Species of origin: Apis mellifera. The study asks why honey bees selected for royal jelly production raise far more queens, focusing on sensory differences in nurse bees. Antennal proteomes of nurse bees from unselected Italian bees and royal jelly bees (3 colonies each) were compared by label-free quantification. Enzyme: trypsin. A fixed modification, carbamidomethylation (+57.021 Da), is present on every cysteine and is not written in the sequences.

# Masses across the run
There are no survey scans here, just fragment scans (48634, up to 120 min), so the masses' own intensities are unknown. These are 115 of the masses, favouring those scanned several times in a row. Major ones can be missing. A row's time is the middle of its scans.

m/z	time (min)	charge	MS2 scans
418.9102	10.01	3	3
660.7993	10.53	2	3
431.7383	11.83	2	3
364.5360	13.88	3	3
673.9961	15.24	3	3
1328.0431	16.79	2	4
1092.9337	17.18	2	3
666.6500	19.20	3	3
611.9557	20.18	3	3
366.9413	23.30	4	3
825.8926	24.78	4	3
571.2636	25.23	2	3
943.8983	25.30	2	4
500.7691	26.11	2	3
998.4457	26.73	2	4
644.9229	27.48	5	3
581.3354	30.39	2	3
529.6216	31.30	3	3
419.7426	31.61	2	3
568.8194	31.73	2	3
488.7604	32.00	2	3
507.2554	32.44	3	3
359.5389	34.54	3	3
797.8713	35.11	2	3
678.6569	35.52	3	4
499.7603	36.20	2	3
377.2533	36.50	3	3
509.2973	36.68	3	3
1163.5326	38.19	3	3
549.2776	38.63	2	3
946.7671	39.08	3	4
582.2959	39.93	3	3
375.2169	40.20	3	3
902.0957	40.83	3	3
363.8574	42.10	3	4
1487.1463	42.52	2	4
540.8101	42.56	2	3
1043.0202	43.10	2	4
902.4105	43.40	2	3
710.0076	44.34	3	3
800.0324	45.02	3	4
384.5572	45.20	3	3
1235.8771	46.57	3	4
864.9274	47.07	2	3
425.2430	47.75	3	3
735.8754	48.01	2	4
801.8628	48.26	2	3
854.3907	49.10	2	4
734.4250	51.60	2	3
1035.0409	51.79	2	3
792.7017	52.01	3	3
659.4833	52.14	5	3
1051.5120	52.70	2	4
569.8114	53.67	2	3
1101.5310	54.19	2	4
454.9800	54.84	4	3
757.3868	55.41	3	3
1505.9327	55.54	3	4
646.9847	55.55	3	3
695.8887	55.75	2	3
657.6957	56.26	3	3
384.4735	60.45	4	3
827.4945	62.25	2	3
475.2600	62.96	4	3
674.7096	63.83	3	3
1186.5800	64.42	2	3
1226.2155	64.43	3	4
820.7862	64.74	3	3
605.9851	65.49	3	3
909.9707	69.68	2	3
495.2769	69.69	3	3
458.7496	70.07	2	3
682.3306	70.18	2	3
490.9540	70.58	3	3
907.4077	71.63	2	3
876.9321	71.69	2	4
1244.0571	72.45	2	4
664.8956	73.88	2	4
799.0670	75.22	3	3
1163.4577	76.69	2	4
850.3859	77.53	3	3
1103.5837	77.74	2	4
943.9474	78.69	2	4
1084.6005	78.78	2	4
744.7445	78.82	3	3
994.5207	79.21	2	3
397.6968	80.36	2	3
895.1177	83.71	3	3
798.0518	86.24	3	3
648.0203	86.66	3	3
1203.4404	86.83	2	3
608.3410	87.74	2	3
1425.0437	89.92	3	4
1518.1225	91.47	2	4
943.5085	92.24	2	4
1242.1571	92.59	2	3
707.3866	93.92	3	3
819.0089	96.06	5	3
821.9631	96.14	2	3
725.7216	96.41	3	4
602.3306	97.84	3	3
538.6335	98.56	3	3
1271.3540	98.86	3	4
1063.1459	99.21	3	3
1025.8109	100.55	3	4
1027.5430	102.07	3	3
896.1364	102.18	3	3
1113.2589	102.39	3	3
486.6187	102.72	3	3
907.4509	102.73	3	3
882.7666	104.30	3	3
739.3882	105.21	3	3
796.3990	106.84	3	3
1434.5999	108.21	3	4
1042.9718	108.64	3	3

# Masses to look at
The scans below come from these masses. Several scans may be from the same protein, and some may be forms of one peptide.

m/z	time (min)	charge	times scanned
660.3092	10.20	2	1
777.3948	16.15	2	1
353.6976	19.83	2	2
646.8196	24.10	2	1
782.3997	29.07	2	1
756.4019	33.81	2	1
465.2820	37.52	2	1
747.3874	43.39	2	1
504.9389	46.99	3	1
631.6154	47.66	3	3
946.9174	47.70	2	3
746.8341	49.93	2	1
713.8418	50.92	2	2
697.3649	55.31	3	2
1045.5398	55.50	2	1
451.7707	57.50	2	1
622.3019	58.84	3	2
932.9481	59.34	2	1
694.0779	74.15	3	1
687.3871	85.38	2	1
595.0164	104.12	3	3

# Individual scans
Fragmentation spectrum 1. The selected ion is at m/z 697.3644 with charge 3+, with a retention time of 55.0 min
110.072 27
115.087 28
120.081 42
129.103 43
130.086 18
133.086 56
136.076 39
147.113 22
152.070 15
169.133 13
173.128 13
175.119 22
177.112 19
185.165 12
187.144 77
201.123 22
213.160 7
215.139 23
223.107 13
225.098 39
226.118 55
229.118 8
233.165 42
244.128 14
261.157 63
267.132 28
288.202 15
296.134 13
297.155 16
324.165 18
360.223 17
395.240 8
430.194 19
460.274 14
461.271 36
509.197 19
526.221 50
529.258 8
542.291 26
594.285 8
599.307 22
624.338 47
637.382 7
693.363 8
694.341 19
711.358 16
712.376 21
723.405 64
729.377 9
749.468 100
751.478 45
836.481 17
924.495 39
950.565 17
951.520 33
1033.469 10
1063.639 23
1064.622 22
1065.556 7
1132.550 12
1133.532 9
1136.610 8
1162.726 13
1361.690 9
Fragment annotation: y1-H2O = 129.10, y1-NH3 = 130.09, imm Y = 136.08, y1 = 147.11, a2 = 187.14, b2 = 215.14, y2-NH3 = 244.13, y2 = 261.16, internal PQA = 297.16, y3 = 360.22, y4 = 461.27, internal PQAND = 526.22, b5 = 529.26, y5 = 624.34, b7-H2O = 711.36, y6 = 723.41, b7 = 729.38, y7 = 836.48, y8 = 951.52, y9 = 1065.56, y10 = 1136.61, y12 = 1361.69
Possible sequences:
1. TLENASLPQANDIVYTVNK: near certain, 99%
Protein: Pyruvate dehydrogenase E1 component subunit beta (PDHB, A0A7M6UMZ6)

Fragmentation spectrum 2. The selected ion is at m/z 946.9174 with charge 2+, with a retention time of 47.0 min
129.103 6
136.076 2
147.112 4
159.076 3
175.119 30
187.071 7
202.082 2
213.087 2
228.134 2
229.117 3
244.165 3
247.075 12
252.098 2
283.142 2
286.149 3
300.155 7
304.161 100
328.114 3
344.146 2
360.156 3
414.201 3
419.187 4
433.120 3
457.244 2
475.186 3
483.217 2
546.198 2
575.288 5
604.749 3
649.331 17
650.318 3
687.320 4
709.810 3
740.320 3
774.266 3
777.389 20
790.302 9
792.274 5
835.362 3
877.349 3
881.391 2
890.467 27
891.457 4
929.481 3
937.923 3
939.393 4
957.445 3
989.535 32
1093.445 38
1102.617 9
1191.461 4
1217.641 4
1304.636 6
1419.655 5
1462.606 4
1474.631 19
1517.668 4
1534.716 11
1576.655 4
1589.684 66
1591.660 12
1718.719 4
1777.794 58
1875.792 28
Fragment annotation: a2 = 159.08, y1 = 175.12, b2 = 187.07, internal NS = 202.08, internal LN = 228.13, internal LD = 229.12, y2-H2O = 286.15, b3 = 300.16, y2 = 304.16, b4 = 414.20, y3 = 419.19, b5-H2O = 483.22, y4 = 575.29, y9++ = 604.75, y12++ = 740.32, y6 = 835.36, prec-H2O++ = 937.92, y8 = 1093.45, y9-NH3 = 1191.46, y12-NH3 = 1462.61, b13 = 1474.63, y13-NH3 = 1576.66, b14 = 1589.68, b15 = 1718.72, y15 = 1777.79
Possible sequences:
1. DALNSALDEEMERDER: near certain, 99%
Protein: Pyruvate dehydrogenase E1 component subunit beta (PDHB, A0A7M6UMZ6)

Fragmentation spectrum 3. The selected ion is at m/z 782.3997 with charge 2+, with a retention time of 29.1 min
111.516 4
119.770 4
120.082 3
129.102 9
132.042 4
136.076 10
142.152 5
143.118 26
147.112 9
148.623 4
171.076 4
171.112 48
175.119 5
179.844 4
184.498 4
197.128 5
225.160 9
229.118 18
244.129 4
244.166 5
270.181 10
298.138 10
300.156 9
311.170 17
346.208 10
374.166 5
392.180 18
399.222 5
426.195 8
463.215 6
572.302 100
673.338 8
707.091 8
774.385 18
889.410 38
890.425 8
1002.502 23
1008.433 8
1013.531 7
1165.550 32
Fragment annotation: y1-H2O = 129.10, imm Y = 136.08, a2 = 143.12, y1 = 147.11, b2 = 171.11, internal VE = 229.12, b3 = 270.18, internal PEA = 298.14, internal AVE = 300.16, y3 = 346.21, internal VEY = 392.18, b4 = 399.22, internal PEAQ = 426.20, internal AVEY = 463.22, y5 = 572.30, y9 = 1002.50
Possible sequences:
1. VAVEYLDTTPEAQK: near certain, 99%
Protein: Mitotic checkpoint protein BUB3 (410050, A0A7M7MXU6)

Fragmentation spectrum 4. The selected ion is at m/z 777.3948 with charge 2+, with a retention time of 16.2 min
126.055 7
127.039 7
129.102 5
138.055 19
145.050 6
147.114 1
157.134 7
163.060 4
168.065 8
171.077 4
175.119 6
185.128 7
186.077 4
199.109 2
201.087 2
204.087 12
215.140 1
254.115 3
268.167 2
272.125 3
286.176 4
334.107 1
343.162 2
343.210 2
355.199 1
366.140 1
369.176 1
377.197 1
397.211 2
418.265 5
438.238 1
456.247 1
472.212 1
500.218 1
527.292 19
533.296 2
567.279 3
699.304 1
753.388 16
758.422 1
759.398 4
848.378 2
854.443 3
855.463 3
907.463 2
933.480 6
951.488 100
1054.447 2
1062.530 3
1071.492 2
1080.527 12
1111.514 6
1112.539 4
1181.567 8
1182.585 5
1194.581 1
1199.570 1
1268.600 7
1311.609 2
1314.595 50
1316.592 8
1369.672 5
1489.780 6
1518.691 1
Fragment annotation: a2 = 157.13, y1 = 175.12, b2 = 185.13, internal PT = 199.11, internal LT = 215.14, b3-H2O = 268.17, b3 = 286.18, y3 = 343.21, b4-H2O = 355.20, y7++ = 377.20, b5-H2O = 456.25, y5 = 527.29, y7 = 753.39, y8 = 854.44, y9-H2O = 933.48, y9 = 951.49, y10-H2O = 1062.53, y10 = 1080.53, y11 = 1181.57, y12 = 1268.60, y13 = 1369.67
Possible sequences:
1. ALTSTEPTPEPSPAR: near certain, 99%
Protein: Membralin isoform X1 (LOC551846, A0A7M7RAB7)

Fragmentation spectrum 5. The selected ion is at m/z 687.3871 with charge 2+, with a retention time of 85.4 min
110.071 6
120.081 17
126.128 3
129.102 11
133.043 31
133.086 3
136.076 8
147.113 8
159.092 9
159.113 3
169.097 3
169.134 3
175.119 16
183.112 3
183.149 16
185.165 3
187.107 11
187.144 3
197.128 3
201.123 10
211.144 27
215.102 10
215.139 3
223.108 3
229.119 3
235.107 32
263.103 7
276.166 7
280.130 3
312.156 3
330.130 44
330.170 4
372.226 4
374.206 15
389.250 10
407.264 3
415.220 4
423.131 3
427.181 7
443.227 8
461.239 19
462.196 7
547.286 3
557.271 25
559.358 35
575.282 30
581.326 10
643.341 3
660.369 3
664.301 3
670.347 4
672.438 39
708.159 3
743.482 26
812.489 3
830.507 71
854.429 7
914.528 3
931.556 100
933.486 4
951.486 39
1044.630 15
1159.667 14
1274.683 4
Fragment annotation: y1 = 175.12, a2 = 187.11, internal LT-CO = 187.14, internal LT-H2O = 197.13, internal DL-CO = 201.12, b2 = 215.10, internal LT = 215.14, internal DL = 229.12, y2 = 276.17, b3 = 330.13, y3-NH3 = 372.23, y3 = 389.25, y5 = 559.36, y6 = 672.44, y7 = 743.48, y8-H2O = 812.49, y8 = 830.51, b9-H2O = 854.43, y9-NH3 = 914.53, y9 = 931.56, y10 = 1044.63, y11 = 1159.67, y12 = 1274.68
Possible sequences:
1. VDDLTSALGILTR: near certain, 99%
Protein: Membralin isoform X1 (LOC551846, A0A7M7RAB7)
Looks chimeric with: DFCPSWSSFLK (2+, m/z 687.31): y1 = 147.11, b2 = 263.10, y3 = 407.26, b3 = 423.13, y5 = 581.33, y8 = 951.49

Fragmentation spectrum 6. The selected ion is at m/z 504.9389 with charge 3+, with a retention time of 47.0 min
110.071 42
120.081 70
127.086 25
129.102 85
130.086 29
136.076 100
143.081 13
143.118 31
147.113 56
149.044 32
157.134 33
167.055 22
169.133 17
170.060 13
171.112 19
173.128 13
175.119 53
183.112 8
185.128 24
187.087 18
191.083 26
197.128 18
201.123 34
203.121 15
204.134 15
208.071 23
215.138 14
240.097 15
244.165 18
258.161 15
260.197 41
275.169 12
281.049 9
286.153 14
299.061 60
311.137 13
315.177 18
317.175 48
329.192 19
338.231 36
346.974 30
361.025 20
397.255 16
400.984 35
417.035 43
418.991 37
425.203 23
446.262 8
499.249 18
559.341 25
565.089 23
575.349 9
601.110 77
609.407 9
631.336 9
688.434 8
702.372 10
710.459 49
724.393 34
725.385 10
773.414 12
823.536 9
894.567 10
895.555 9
Fragment annotation: y1-H2O = 129.10, y1-NH3 = 130.09, a2 = 143.12, y1 = 147.11, b2 = 171.11, y2 = 204.13, y3 = 275.17, b5 = 499.25, y6 = 631.34, y7 = 702.37, y8 = 773.41
Possible sequences:
1. AVEQALQAANELAGK: very likely, 90%
Protein: Pyruvate dehydrogenase E1 component subunit beta (PDHB, A0A7M6UMZ6)

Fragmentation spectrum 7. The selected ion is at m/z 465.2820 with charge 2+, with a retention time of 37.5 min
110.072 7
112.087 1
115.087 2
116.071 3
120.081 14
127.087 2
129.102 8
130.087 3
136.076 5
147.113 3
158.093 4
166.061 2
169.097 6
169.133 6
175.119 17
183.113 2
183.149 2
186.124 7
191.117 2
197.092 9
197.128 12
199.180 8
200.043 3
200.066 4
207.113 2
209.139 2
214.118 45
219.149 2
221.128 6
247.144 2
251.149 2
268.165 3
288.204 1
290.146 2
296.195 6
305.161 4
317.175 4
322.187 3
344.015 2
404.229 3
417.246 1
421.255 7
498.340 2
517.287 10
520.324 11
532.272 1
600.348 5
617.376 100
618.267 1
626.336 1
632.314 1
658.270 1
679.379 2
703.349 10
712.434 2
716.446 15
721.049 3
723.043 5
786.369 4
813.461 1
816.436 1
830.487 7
Fragment annotation: imm R-NH3 = 112.09, imm F = 120.08, y1-NH3 = 158.09, internal VP-CO = 169.13, y1 = 175.12, a2 = 186.12, b2-NH3 = 197.09, internal VP = 197.13, b2 = 214.12, internal VF-CO = 219.15, internal VF = 247.14, internal VPV = 296.20, y2-NH3 = 305.16, y2 = 322.19, y3-NH3 = 404.23, y3 = 421.26, y4 = 520.32, y5-NH3 = 600.35, y5 = 617.38, y6 = 716.45, y7-NH3 = 813.46, y7 = 830.49
Possible sequences:
1. VNVPVVFR: near certain, 99%
Protein: Pyruvate dehydrogenase E1 component subunit beta (PDHB, A0A7M6UMZ6)

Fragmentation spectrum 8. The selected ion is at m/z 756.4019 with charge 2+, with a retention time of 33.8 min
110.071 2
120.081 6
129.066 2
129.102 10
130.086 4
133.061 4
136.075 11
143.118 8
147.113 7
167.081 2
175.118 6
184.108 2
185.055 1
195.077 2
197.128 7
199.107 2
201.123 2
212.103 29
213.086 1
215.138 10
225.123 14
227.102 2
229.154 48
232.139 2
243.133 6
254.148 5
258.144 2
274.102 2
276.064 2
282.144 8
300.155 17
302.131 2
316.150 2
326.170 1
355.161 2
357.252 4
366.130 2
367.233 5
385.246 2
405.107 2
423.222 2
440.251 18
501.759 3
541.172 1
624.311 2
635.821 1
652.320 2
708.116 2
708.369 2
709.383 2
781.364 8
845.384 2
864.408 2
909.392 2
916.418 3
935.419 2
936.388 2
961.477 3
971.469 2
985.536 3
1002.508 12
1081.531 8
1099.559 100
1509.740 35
Fragment annotation: y1-H2O = 129.10, y1-NH3 = 130.09, y1 = 147.11, internal PE-CO = 199.11, y2-NH3 = 201.12, a2 = 215.14, b2-H2O = 225.12, internal PE = 227.10, b2 = 243.13, b3-H2O = 282.14, b3 = 300.16, internal PEQ = 355.16, y9++ = 501.76, y9 = 1002.51, y10 = 1099.56
Possible sequences:
1. EIGIPPEQSLETAK: very likely, 90%
Protein: Actin-related protein 3 (410115, A0A7M7TF48)

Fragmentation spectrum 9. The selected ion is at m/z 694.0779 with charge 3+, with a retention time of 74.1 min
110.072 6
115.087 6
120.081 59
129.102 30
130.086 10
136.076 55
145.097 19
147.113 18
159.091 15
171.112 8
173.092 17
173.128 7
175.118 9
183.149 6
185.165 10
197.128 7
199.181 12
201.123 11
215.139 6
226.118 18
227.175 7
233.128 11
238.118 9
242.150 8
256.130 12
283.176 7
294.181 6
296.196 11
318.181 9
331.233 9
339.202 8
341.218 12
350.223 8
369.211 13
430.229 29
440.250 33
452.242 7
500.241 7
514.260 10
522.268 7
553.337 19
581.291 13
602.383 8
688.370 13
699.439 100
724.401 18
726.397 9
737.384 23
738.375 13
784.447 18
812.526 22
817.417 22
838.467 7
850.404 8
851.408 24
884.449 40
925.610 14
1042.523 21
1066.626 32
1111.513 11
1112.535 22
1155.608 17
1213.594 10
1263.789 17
Fragment annotation: imm F = 120.08, y1-H2O = 129.10, y1-NH3 = 130.09, y1 = 147.11, b2 = 171.11, internal PSA-H2O = 238.12, internal PSA = 256.13, b3 = 318.18, y3 = 331.23, internal PQL = 339.20, y7-H2O++ = 341.22, y7++ = 350.22, internal IPSA = 369.21, internal PSAIA = 440.25, internal PSAIAI = 553.34, y6 = 602.38, b7 = 688.37, y7 = 699.44, y8 = 812.53, b8 = 817.42, y9 = 925.61, b10 = 1042.52, b11 = 1155.61, y12 = 1263.79
Possible sequences:
1. LGFAGNKEPQLIIPSAIAIK: near certain, 99%
Protein: Actin-related protein 3 (410115, A0A7M7TF48)

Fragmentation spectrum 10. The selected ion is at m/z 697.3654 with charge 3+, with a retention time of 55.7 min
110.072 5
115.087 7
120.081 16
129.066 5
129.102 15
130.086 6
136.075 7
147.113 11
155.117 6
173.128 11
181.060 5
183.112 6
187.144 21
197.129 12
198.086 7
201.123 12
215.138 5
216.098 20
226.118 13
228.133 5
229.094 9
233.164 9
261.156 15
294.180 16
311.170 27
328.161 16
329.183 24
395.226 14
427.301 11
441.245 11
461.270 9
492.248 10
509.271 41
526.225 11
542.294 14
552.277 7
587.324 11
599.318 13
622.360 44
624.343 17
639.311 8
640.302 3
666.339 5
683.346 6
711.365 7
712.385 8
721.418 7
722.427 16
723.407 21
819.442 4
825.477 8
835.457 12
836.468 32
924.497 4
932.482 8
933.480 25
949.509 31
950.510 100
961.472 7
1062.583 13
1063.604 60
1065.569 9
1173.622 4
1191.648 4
Same precursor as scan 1. Shared peaks include that scan's b2, y1, y2, y4, y5, y6 and y9.
Fragment annotation: y1-H2O = 129.10, y1-NH3 = 130.09, imm Y = 136.08, y1 = 147.11, a2 = 187.14, b2-H2O = 197.13, b2 = 215.14, y2 = 261.16, y4 = 461.27, y5 = 624.34, b7-H2O = 711.37, y6 = 723.41, y9 = 1065.57
Possible sequences:
1. TLENASLPQANDIVYTVNK: very likely, 90%
Protein: Pyruvate dehydrogenase E1 component subunit beta (PDHB, A0A7M6UMZ6)
Looks chimeric with: LSQINNVINTFK (2+, m/z 695.89): b2 = 201.12, y2 = 294.18, b3 = 329.18, y4 = 509.27, y5 = 622.36, y8 = 949.51

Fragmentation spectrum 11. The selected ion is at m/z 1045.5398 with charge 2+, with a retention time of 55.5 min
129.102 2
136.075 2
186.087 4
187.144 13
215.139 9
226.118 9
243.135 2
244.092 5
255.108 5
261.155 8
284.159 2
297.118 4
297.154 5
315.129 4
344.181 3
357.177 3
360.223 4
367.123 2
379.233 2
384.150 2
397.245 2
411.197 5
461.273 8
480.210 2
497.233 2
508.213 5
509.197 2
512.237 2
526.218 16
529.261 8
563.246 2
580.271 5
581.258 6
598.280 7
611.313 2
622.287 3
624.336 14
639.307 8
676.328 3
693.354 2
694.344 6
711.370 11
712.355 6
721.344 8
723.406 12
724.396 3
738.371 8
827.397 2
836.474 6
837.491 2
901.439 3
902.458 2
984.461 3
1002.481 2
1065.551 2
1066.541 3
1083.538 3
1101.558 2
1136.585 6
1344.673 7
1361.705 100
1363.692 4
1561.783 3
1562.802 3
Same neutral mass as scan 1, at another charge. The peaks in common include that scan's y3, y4, y5, y6, y7, y9, y10 and y12.
Fragment annotation: y1-H2O = 129.10, imm Y = 136.08, internal NA = 186.09, a2 = 187.14, b2 = 215.14, internal PQ = 226.12, internal LE = 243.14, internal EN = 244.09, y2 = 261.16, internal ENA-H2O = 297.12, internal PQA = 297.15, internal ENA = 315.13, b3 = 344.18, internal LEN = 357.18, y3 = 360.22, internal PQAN = 411.20, y4 = 461.27, b5-NH3 = 512.24, b5 = 529.26, b6-H2O = 598.28, y5 = 624.34, internal PQANDI = 639.31, b7-H2O = 711.37, b7-NH3 = 712.36, y6 = 723.41, y7 = 836.47, y9 = 1065.55, y10 = 1136.59, y12-NH3 = 1344.67, y12 = 1361.71
Possible sequences:
1. TLENASLPQANDIVYTVNK: near certain, 99%
Protein: Pyruvate dehydrogenase E1 component subunit beta (PDHB, A0A7M6UMZ6)

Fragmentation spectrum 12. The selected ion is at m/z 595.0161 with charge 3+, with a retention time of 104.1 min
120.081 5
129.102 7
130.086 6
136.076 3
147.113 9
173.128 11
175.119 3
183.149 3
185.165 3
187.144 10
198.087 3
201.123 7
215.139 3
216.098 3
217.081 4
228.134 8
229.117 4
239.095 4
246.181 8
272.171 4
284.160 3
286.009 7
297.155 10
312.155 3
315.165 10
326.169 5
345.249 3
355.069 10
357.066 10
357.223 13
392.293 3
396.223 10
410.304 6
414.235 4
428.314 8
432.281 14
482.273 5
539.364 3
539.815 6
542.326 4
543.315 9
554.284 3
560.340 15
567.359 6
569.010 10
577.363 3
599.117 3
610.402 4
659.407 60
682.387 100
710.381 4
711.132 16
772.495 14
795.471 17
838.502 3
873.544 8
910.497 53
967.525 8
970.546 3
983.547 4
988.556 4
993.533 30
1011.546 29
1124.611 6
Fragment annotation: y1-H2O = 129.10, y1-NH3 = 130.09, y1 = 147.11, y3++ = 173.13, internal TI-CO = 187.14, internal QS-H2O = 198.09, b2 = 201.12, internal TI = 215.14, internal QS = 216.10, internal DT = 217.08, internal VQ = 228.13, internal LD = 229.12, y2 = 246.18, internal VQS-H2O = 297.16, internal VQS = 315.17, internal PLD = 326.17, y3 = 345.25, b3 = 357.22, internal VQSV = 414.24, y4 = 432.28, internal RPLD = 482.27, a5 = 539.36, y5-H2O = 542.33, y5-NH3 = 543.32, internal PLDID = 554.28, y5 = 560.34, b5 = 567.36, y6 = 659.41, b6 = 682.39, y7 = 772.50, b7 = 795.47, y8 = 873.54, b8 = 910.50, y9-H2O = 970.55, a9 = 983.55, b9-H2O = 993.53, b9 = 1011.55
Possible sequences:
1. SLRPLDIDTIVQSVVK: near certain, 99%
Protein: Pyruvate dehydrogenase E1 component subunit beta (PDHB, A0A7M6UMZ6)

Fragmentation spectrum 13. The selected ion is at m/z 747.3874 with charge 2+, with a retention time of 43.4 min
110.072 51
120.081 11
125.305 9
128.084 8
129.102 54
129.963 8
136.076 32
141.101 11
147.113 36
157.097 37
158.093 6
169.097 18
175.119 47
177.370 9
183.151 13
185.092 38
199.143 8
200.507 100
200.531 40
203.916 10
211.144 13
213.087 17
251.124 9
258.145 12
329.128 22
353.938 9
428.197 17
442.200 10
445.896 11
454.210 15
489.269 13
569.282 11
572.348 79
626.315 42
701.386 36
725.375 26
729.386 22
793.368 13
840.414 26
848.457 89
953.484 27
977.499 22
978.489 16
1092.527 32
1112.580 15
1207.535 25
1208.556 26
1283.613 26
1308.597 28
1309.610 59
Fragment annotation: y1-H2O = 129.10, imm Y = 136.08, y1 = 147.11, a2 = 183.15, b2 = 211.14, y5 = 569.28, y6 = 626.32, y7 = 725.38, y8 = 840.41, y9 = 953.48, y12 = 1283.61
Possible sequences:
1. LPACVIDVGTGYTK: near certain, 99%
Protein: Actin-related protein 3 (410115, A0A7M7TF48)
Looks chimeric with: SPTDDEFEGVLQR (2+, m/z 746.85): y1 = 175.12, b2 = 185.09, y5 = 572.35, y6 = 701.39, y7 = 848.46, y8 = 977.50, y9 = 1092.53, y11 = 1308.60

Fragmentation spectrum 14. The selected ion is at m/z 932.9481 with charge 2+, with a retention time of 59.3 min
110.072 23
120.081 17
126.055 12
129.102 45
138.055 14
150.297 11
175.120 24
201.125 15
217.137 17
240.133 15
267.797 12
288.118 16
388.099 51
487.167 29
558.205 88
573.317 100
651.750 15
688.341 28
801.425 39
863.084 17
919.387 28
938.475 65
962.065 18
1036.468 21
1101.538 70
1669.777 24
Fragment annotation: imm H = 110.07, imm F = 120.08, y1 = 175.12, b2 = 201.13, internal SEA = 288.12, y5 = 573.32, y6 = 688.34, y7 = 801.43, y8 = 938.48, y9 = 1101.54
Possible sequences:
1. ISESEAFYHLDAPVMR: very likely, 90%
Protein: Pyruvate dehydrogenase E1 component subunit beta (PDHB, A0A7M6UMZ6)

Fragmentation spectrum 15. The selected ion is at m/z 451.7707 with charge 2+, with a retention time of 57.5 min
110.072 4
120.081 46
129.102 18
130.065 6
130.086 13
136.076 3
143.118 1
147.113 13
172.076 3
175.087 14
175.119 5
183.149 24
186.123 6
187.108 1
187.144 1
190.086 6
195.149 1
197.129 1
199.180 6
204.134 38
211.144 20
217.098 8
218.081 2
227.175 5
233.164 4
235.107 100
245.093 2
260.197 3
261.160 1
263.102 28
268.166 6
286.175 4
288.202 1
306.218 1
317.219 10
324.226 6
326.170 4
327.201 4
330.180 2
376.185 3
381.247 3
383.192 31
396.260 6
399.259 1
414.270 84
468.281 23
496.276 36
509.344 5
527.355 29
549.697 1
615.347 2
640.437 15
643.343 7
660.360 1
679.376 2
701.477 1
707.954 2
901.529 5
Fragment annotation: imm F = 120.08, y1-H2O = 129.10, y1-NH3 = 130.09, y1 = 147.11, internal LP-CO = 183.15, y2-H2O = 186.12, y2-NH3 = 187.11, internal IL-CO = 199.18, y2 = 204.13, internal LP = 211.14, internal IL = 227.18, internal FI-CO = 233.16, a2 = 235.11, b2-H2O = 245.09, internal FI = 261.16, b2 = 263.10, internal PIG = 268.17, y3 = 317.22, internal ILP = 324.23, b3 = 376.19, internal LPIG = 381.25, y4-H2O = 396.26, y4 = 414.27, y5 = 527.36, y6 = 640.44
Possible sequences:
1. DFILPIGK: very likely, 95%
Protein: Pyruvate dehydrogenase E1 component subunit beta (PDHB, A0A7M6UMZ6)

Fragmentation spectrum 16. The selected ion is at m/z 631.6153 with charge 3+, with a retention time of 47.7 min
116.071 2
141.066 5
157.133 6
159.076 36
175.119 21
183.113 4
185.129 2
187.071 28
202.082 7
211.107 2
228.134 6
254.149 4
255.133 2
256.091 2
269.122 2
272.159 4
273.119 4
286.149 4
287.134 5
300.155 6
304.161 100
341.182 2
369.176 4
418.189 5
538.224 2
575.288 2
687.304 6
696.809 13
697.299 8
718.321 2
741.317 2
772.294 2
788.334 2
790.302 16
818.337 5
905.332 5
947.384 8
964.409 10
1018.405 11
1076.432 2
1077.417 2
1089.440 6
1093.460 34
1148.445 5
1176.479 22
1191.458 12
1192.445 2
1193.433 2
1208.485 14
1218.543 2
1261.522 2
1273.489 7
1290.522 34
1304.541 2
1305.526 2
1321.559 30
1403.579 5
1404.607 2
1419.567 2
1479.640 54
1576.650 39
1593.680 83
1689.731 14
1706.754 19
The same neutral mass as scan 2, at another charge. The peaks in common include that scan's b2, b3, y1, y2, y4 and y8.
Fragment annotation: internal AL-CO = 157.13, a2 = 159.08, y1 = 175.12, internal AL = 185.13, b2 = 187.07, internal NS = 202.08, internal LN = 228.13, a3 = 272.16, internal NSA = 273.12, y2-H2O = 286.15, y2-NH3 = 287.13, b3 = 300.16, y2 = 304.16, y6++ = 418.19, y8-H2O++ = 538.22, y4 = 575.29, y5-NH3 = 687.30, y11++ = 696.81, y13-H2O++ = 788.33, y6-NH3 = 818.34, y7-NH3 = 947.38, y7 = 964.41, y8-NH3 = 1076.43, y8 = 1093.46, y9-NH3 = 1191.46, y9 = 1208.49, y10-NH3 = 1304.54, y10 = 1321.56, y12 = 1479.64, y13-NH3 = 1576.65, y13 = 1593.68, y14-NH3 = 1689.73, y14 = 1706.75
Possible sequences:
1. DALNSALDEEMERDER: near certain, 99%
Protein: Pyruvate dehydrogenase E1 component subunit beta (PDHB, A0A7M6UMZ6)

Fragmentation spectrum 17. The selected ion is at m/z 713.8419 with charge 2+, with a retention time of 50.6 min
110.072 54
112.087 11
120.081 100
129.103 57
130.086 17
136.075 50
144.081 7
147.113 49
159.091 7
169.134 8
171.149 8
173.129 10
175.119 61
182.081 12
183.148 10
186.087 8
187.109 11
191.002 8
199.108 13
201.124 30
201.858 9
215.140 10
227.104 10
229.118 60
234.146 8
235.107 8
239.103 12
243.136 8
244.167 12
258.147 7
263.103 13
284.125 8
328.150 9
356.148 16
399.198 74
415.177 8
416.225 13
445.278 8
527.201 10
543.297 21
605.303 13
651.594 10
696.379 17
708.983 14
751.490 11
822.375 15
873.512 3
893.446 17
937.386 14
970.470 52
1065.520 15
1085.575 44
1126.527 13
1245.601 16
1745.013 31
Fragment annotation: imm R-NH3 = 112.09, imm F = 120.08, imm Y = 136.08, y1 = 182.08, a2 = 235.11, y2 = 239.10, b2 = 263.10, b5 = 605.30, y8 = 822.38, b9 = 970.47, y10 = 1065.52, b12 = 1245.60
Possible sequences:
1. FDVSRPPGNFAGY: near certain, 99%
Protein: Pro-resilin isoform X1 (726725, A0A7M7IHK7)

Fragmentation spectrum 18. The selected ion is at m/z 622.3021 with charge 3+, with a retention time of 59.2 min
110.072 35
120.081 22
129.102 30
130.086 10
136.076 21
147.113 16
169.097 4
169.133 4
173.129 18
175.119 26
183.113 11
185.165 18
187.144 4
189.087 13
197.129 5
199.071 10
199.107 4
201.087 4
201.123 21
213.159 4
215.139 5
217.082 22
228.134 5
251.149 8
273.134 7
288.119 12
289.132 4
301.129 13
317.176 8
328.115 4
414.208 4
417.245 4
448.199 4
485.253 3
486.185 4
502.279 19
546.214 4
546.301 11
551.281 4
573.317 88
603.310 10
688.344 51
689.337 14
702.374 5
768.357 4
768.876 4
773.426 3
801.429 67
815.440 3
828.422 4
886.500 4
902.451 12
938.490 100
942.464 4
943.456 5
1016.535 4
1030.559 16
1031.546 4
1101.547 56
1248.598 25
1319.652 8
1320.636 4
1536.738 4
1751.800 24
The same neutral mass as scan 14, in a different charge state and at about the same time. The peaks in common include scan 14's b2, y1, y5, y6, y7, y8 and y9.
Fragment annotation: imm H = 110.07, imm F = 120.08, imm Y = 136.08, internal AP = 169.10, internal PV-CO = 169.13, a2 = 173.13, y1 = 175.12, b2-H2O = 183.11, internal SE-CO = 189.09, internal PV = 197.13, internal SE-H2O = 199.07, internal EA = 201.09, b2 = 201.12, internal SE = 217.08, internal HL = 251.15, internal YH-CO = 273.13, internal SEA = 288.12, y2-NH3 = 289.13, internal YH = 301.13, internal FYH = 448.20, y4-NH3 = 485.25, y4 = 502.28, y9++ = 551.28, y5 = 573.32, y6 = 688.34, y7 = 801.43, y8 = 938.49, y9 = 1101.55, y11 = 1319.65, y15 = 1751.80
Possible sequences:
1. ISESEAFYHLDAPVMR: near certain, 99%
Protein: Pyruvate dehydrogenase E1 component subunit beta (PDHB, A0A7M6UMZ6)

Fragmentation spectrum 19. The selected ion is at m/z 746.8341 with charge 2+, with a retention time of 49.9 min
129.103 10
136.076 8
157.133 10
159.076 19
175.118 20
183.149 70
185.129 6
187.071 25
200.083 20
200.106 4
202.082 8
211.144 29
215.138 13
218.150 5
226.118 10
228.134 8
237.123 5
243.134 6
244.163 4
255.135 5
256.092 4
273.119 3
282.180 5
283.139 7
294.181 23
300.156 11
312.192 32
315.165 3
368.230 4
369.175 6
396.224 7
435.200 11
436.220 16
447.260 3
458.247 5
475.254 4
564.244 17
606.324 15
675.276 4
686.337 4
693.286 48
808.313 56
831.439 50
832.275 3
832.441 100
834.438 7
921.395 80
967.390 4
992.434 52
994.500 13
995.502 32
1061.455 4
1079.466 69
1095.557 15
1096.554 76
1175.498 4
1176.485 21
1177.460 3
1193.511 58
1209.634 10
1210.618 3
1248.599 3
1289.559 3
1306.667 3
Against scan 2, the neutral mass is about 400.17 Da lighter. Shared peaks include scan 2's b2, b3 and y1. Shifted by that mass: that scan's y6 to 435.20 (y3 here), y8 to 693.29 (y5 here).
Fragment annotation: a2 = 159.08, y1 = 175.12, b2 = 187.07, internal NS = 202.08, internal LN = 228.13, internal NSA = 273.12, b3 = 300.16, internal LNS = 315.17, y3 = 435.20, y4 = 564.24, y5-H2O = 675.28, y5 = 693.29, y6 = 808.31, y7 = 921.40, y8 = 992.43, y9-H2O = 1061.46, y9 = 1079.47, y10-H2O = 1175.50, y10-NH3 = 1176.49, y10 = 1193.51, y11-NH3 = 1289.56
Possible sequences:
1. DALNSALDEEMER: near certain, 99%
Protein: Pyruvate dehydrogenase E1 component subunit beta (PDHB, A0A7M6UMZ6)
Looks chimeric with: LAPITYPQGLSMAK (2+, m/z 745.41): b2 = 185.13, y2 = 218.15, b3 = 282.18, y4 = 436.22, y6 = 606.32, y8 = 831.44, y9 = 994.50

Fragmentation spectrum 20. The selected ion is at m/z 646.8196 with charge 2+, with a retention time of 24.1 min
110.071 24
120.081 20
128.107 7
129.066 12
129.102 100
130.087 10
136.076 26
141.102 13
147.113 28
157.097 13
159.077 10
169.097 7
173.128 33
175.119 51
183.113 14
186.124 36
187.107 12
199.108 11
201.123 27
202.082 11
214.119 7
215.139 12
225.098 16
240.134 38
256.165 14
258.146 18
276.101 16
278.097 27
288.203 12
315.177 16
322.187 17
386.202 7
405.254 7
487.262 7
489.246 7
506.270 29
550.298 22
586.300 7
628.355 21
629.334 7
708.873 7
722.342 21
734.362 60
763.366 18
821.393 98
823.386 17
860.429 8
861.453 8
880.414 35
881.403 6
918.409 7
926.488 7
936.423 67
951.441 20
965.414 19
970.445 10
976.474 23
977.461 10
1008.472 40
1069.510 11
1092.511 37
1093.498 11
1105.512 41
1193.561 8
Fragment annotation: imm Y = 136.08, a2 = 173.13, y1 = 175.12, b2-H2O = 183.11, b2 = 201.12, b3-H2O = 240.13, b3 = 258.15, y4-NH3 = 489.25, y4 = 506.27, y6 = 734.36, y7 = 821.39, y8-H2O = 918.41, y8 = 936.42, y10 = 1092.51, y11 = 1193.56
Possible sequences:
1. VTGVDSPMPYAR: near certain, 99%
Protein: Pyruvate dehydrogenase E1 component subunit beta (PDHB, A0A7M6UMZ6)

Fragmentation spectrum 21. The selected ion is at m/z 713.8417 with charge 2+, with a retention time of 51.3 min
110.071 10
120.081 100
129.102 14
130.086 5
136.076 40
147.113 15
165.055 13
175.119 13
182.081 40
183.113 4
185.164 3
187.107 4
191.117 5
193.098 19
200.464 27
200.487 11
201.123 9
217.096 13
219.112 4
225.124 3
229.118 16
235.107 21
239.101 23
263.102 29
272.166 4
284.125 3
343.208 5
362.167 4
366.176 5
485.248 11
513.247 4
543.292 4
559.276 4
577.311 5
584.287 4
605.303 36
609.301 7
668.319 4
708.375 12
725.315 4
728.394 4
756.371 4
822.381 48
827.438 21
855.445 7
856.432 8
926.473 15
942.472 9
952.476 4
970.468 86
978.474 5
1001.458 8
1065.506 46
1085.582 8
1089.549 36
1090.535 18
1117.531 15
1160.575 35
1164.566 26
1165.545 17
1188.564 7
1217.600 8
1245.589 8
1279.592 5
Same precursor as scan 17. Recurring here: that scan's b2, b5, b9, b12, y1, y2, y8 and y10.
Fragment annotation: imm F = 120.08, imm Y = 136.08, y1 = 182.08, internal VS = 187.11, internal FA-CO = 191.12, internal FA = 219.11, a2 = 235.11, y2 = 239.10, b2 = 263.10, internal VSR = 343.21, b3 = 362.17, internal PPGN = 366.18, b10++ = 559.28, b5 = 605.30, y7 = 725.32, y8 = 822.38, b8 = 856.43, a9 = 942.47, b9-H2O = 952.48, b9 = 970.47, y9 = 978.47, y10 = 1065.51, b10 = 1117.53, a11 = 1160.58, y11 = 1164.57, b11 = 1188.56, a12 = 1217.60, b12 = 1245.59, y12 = 1279.59
Possible sequences:
1. FDVSRPPGNFAGY: near certain, 99%
Protein: Pro-resilin isoform X1 (726725, A0A7M7IHK7)

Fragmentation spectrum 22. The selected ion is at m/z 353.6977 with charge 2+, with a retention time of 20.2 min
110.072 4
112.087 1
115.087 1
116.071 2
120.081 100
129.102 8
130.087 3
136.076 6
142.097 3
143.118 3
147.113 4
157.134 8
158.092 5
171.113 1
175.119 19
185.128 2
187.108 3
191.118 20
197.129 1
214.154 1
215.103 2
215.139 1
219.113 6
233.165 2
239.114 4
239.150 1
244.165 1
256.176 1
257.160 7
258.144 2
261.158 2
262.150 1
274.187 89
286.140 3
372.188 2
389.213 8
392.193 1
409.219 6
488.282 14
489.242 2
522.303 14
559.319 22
Fragment annotation: imm F = 120.08, y1-H2O = 129.10, y1-NH3 = 130.09, a2 = 143.12, y1 = 147.11, b2 = 171.11, y2 = 261.16, y4-NH3 = 372.19, b4 = 389.21
Possible sequences:
1. LGFAGNK: very likely, 95%
Protein: Actin-related protein 3 (410115, A0A7M7TF48)

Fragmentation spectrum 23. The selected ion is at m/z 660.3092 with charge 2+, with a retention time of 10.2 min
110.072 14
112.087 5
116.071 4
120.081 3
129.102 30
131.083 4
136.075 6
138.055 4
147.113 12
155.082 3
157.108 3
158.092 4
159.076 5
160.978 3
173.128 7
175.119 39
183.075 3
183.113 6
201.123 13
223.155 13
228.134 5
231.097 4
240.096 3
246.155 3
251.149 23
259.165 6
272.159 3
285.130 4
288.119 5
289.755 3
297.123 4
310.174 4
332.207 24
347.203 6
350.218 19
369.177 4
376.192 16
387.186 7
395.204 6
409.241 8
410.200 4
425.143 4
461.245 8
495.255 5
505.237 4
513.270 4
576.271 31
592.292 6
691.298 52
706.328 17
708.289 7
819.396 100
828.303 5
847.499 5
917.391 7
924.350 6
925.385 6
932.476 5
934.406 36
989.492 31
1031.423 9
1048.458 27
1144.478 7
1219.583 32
Fragment annotation: imm R-NH3 = 112.09, a2 = 131.08, y1-H2O = 157.11, y1-NH3 = 158.09, b2 = 159.08, y1 = 175.12, y2 = 246.16, b3 = 272.16, y3 = 347.20, b4-NH3 = 369.18, y4 = 461.25, y6 = 706.33, y8-NH3 = 917.39, y8 = 934.41, y9-NH3 = 1031.42, y9 = 1048.46
Possible sequences:
1. SALNNNNMNTAR: near certain, 99%
Protein: Membralin isoform X1 (LOC551846, A0A7M7RAB7)
Looks chimeric with: VTEGIKDAESGGR (2+, m/z 659.83): b2 = 201.12, y4 = 376.19, b4 = 387.19, y5 = 505.24, y6 = 576.27, y7 = 691.30, y8 = 819.40, y9 = 932.48, y10 = 989.49, y12 = 1219.58

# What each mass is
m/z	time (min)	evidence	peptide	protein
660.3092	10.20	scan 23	SALNNNNMNTAR	Membralin isoform X1 (A0A7M7RAB7)
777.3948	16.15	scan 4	ALTSTEPTPEPSPAR	Membralin isoform X1 (A0A7M7RAB7)
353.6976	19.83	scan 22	LGFAGNK	Actin-related protein 3 (A0A7M7TF48)
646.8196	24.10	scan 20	VTGVDSPMPYAR	PDHB
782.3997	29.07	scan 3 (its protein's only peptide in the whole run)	VAVEYLDTTPEAQK	Mitotic checkpoint protein BUB3 (A0A7M7MXU6) (rests on one peptide)
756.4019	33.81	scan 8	EIGIPPEQSLETAK	Actin-related protein 3 (A0A7M7TF48)
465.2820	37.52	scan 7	VNVPVVFR	PDHB
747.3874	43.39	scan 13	LPACVIDVGTGYTK	Actin-related protein 3 (A0A7M7TF48)
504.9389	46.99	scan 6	AVEQALQAANELAGK	PDHB
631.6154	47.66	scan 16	DALNSALDEEMERDER	PDHB
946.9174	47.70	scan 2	DALNSALDEEMERDER	PDHB
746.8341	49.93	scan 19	DALNSALDEEMER	PDHB
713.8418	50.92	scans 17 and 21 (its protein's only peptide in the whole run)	FDVSRPPGNFAGY	Pro-resilin isoform X1 (A0A7M7IHK7) (rests on one peptide)
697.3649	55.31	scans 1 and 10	TLENASLPQANDIVYTVNK	PDHB
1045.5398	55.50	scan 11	TLENASLPQANDIVYTVNK	PDHB
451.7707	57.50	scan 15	DFILPIGK	PDHB
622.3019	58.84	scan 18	ISESEAFYHLDAPVMR	PDHB
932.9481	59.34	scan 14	ISESEAFYHLDAPVMR	PDHB
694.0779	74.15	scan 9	LGFAGNKEPQLIIPSAIAIK	Actin-related protein 3 (A0A7M7TF48)
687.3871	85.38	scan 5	VDDLTSALGILTR	Membralin isoform X1 (A0A7M7RAB7)
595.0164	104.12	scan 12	SLRPLDIDTIVQSVVK	PDHB

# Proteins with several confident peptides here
- Scans 1, 2, 6, 7, 10, 11, 12, 14, 15, 16, 18, 19 and 20: 9 peptides of Pyruvate dehydrogenase E1 component subunit beta (PDHB, A0A7M6UMZ6). These scans cover residues 29-44, 130-137, 212-219, 237-251, 262-277 and 301-347 of its 353 residues.
- Scans 4, 5 and 23: 3 peptides of Membralin isoform X1 (LOC551846, A0A7M7RAB7). These scans cover residues 32-43, 154-166 and 567-581 of its 696 residues.
- Scans 8, 9, 13 and 22: 4 peptides of Actin-related protein 3 (410115, A0A7M7TF48). These scans cover residues 5-38 and 212-225 of its 417 residues.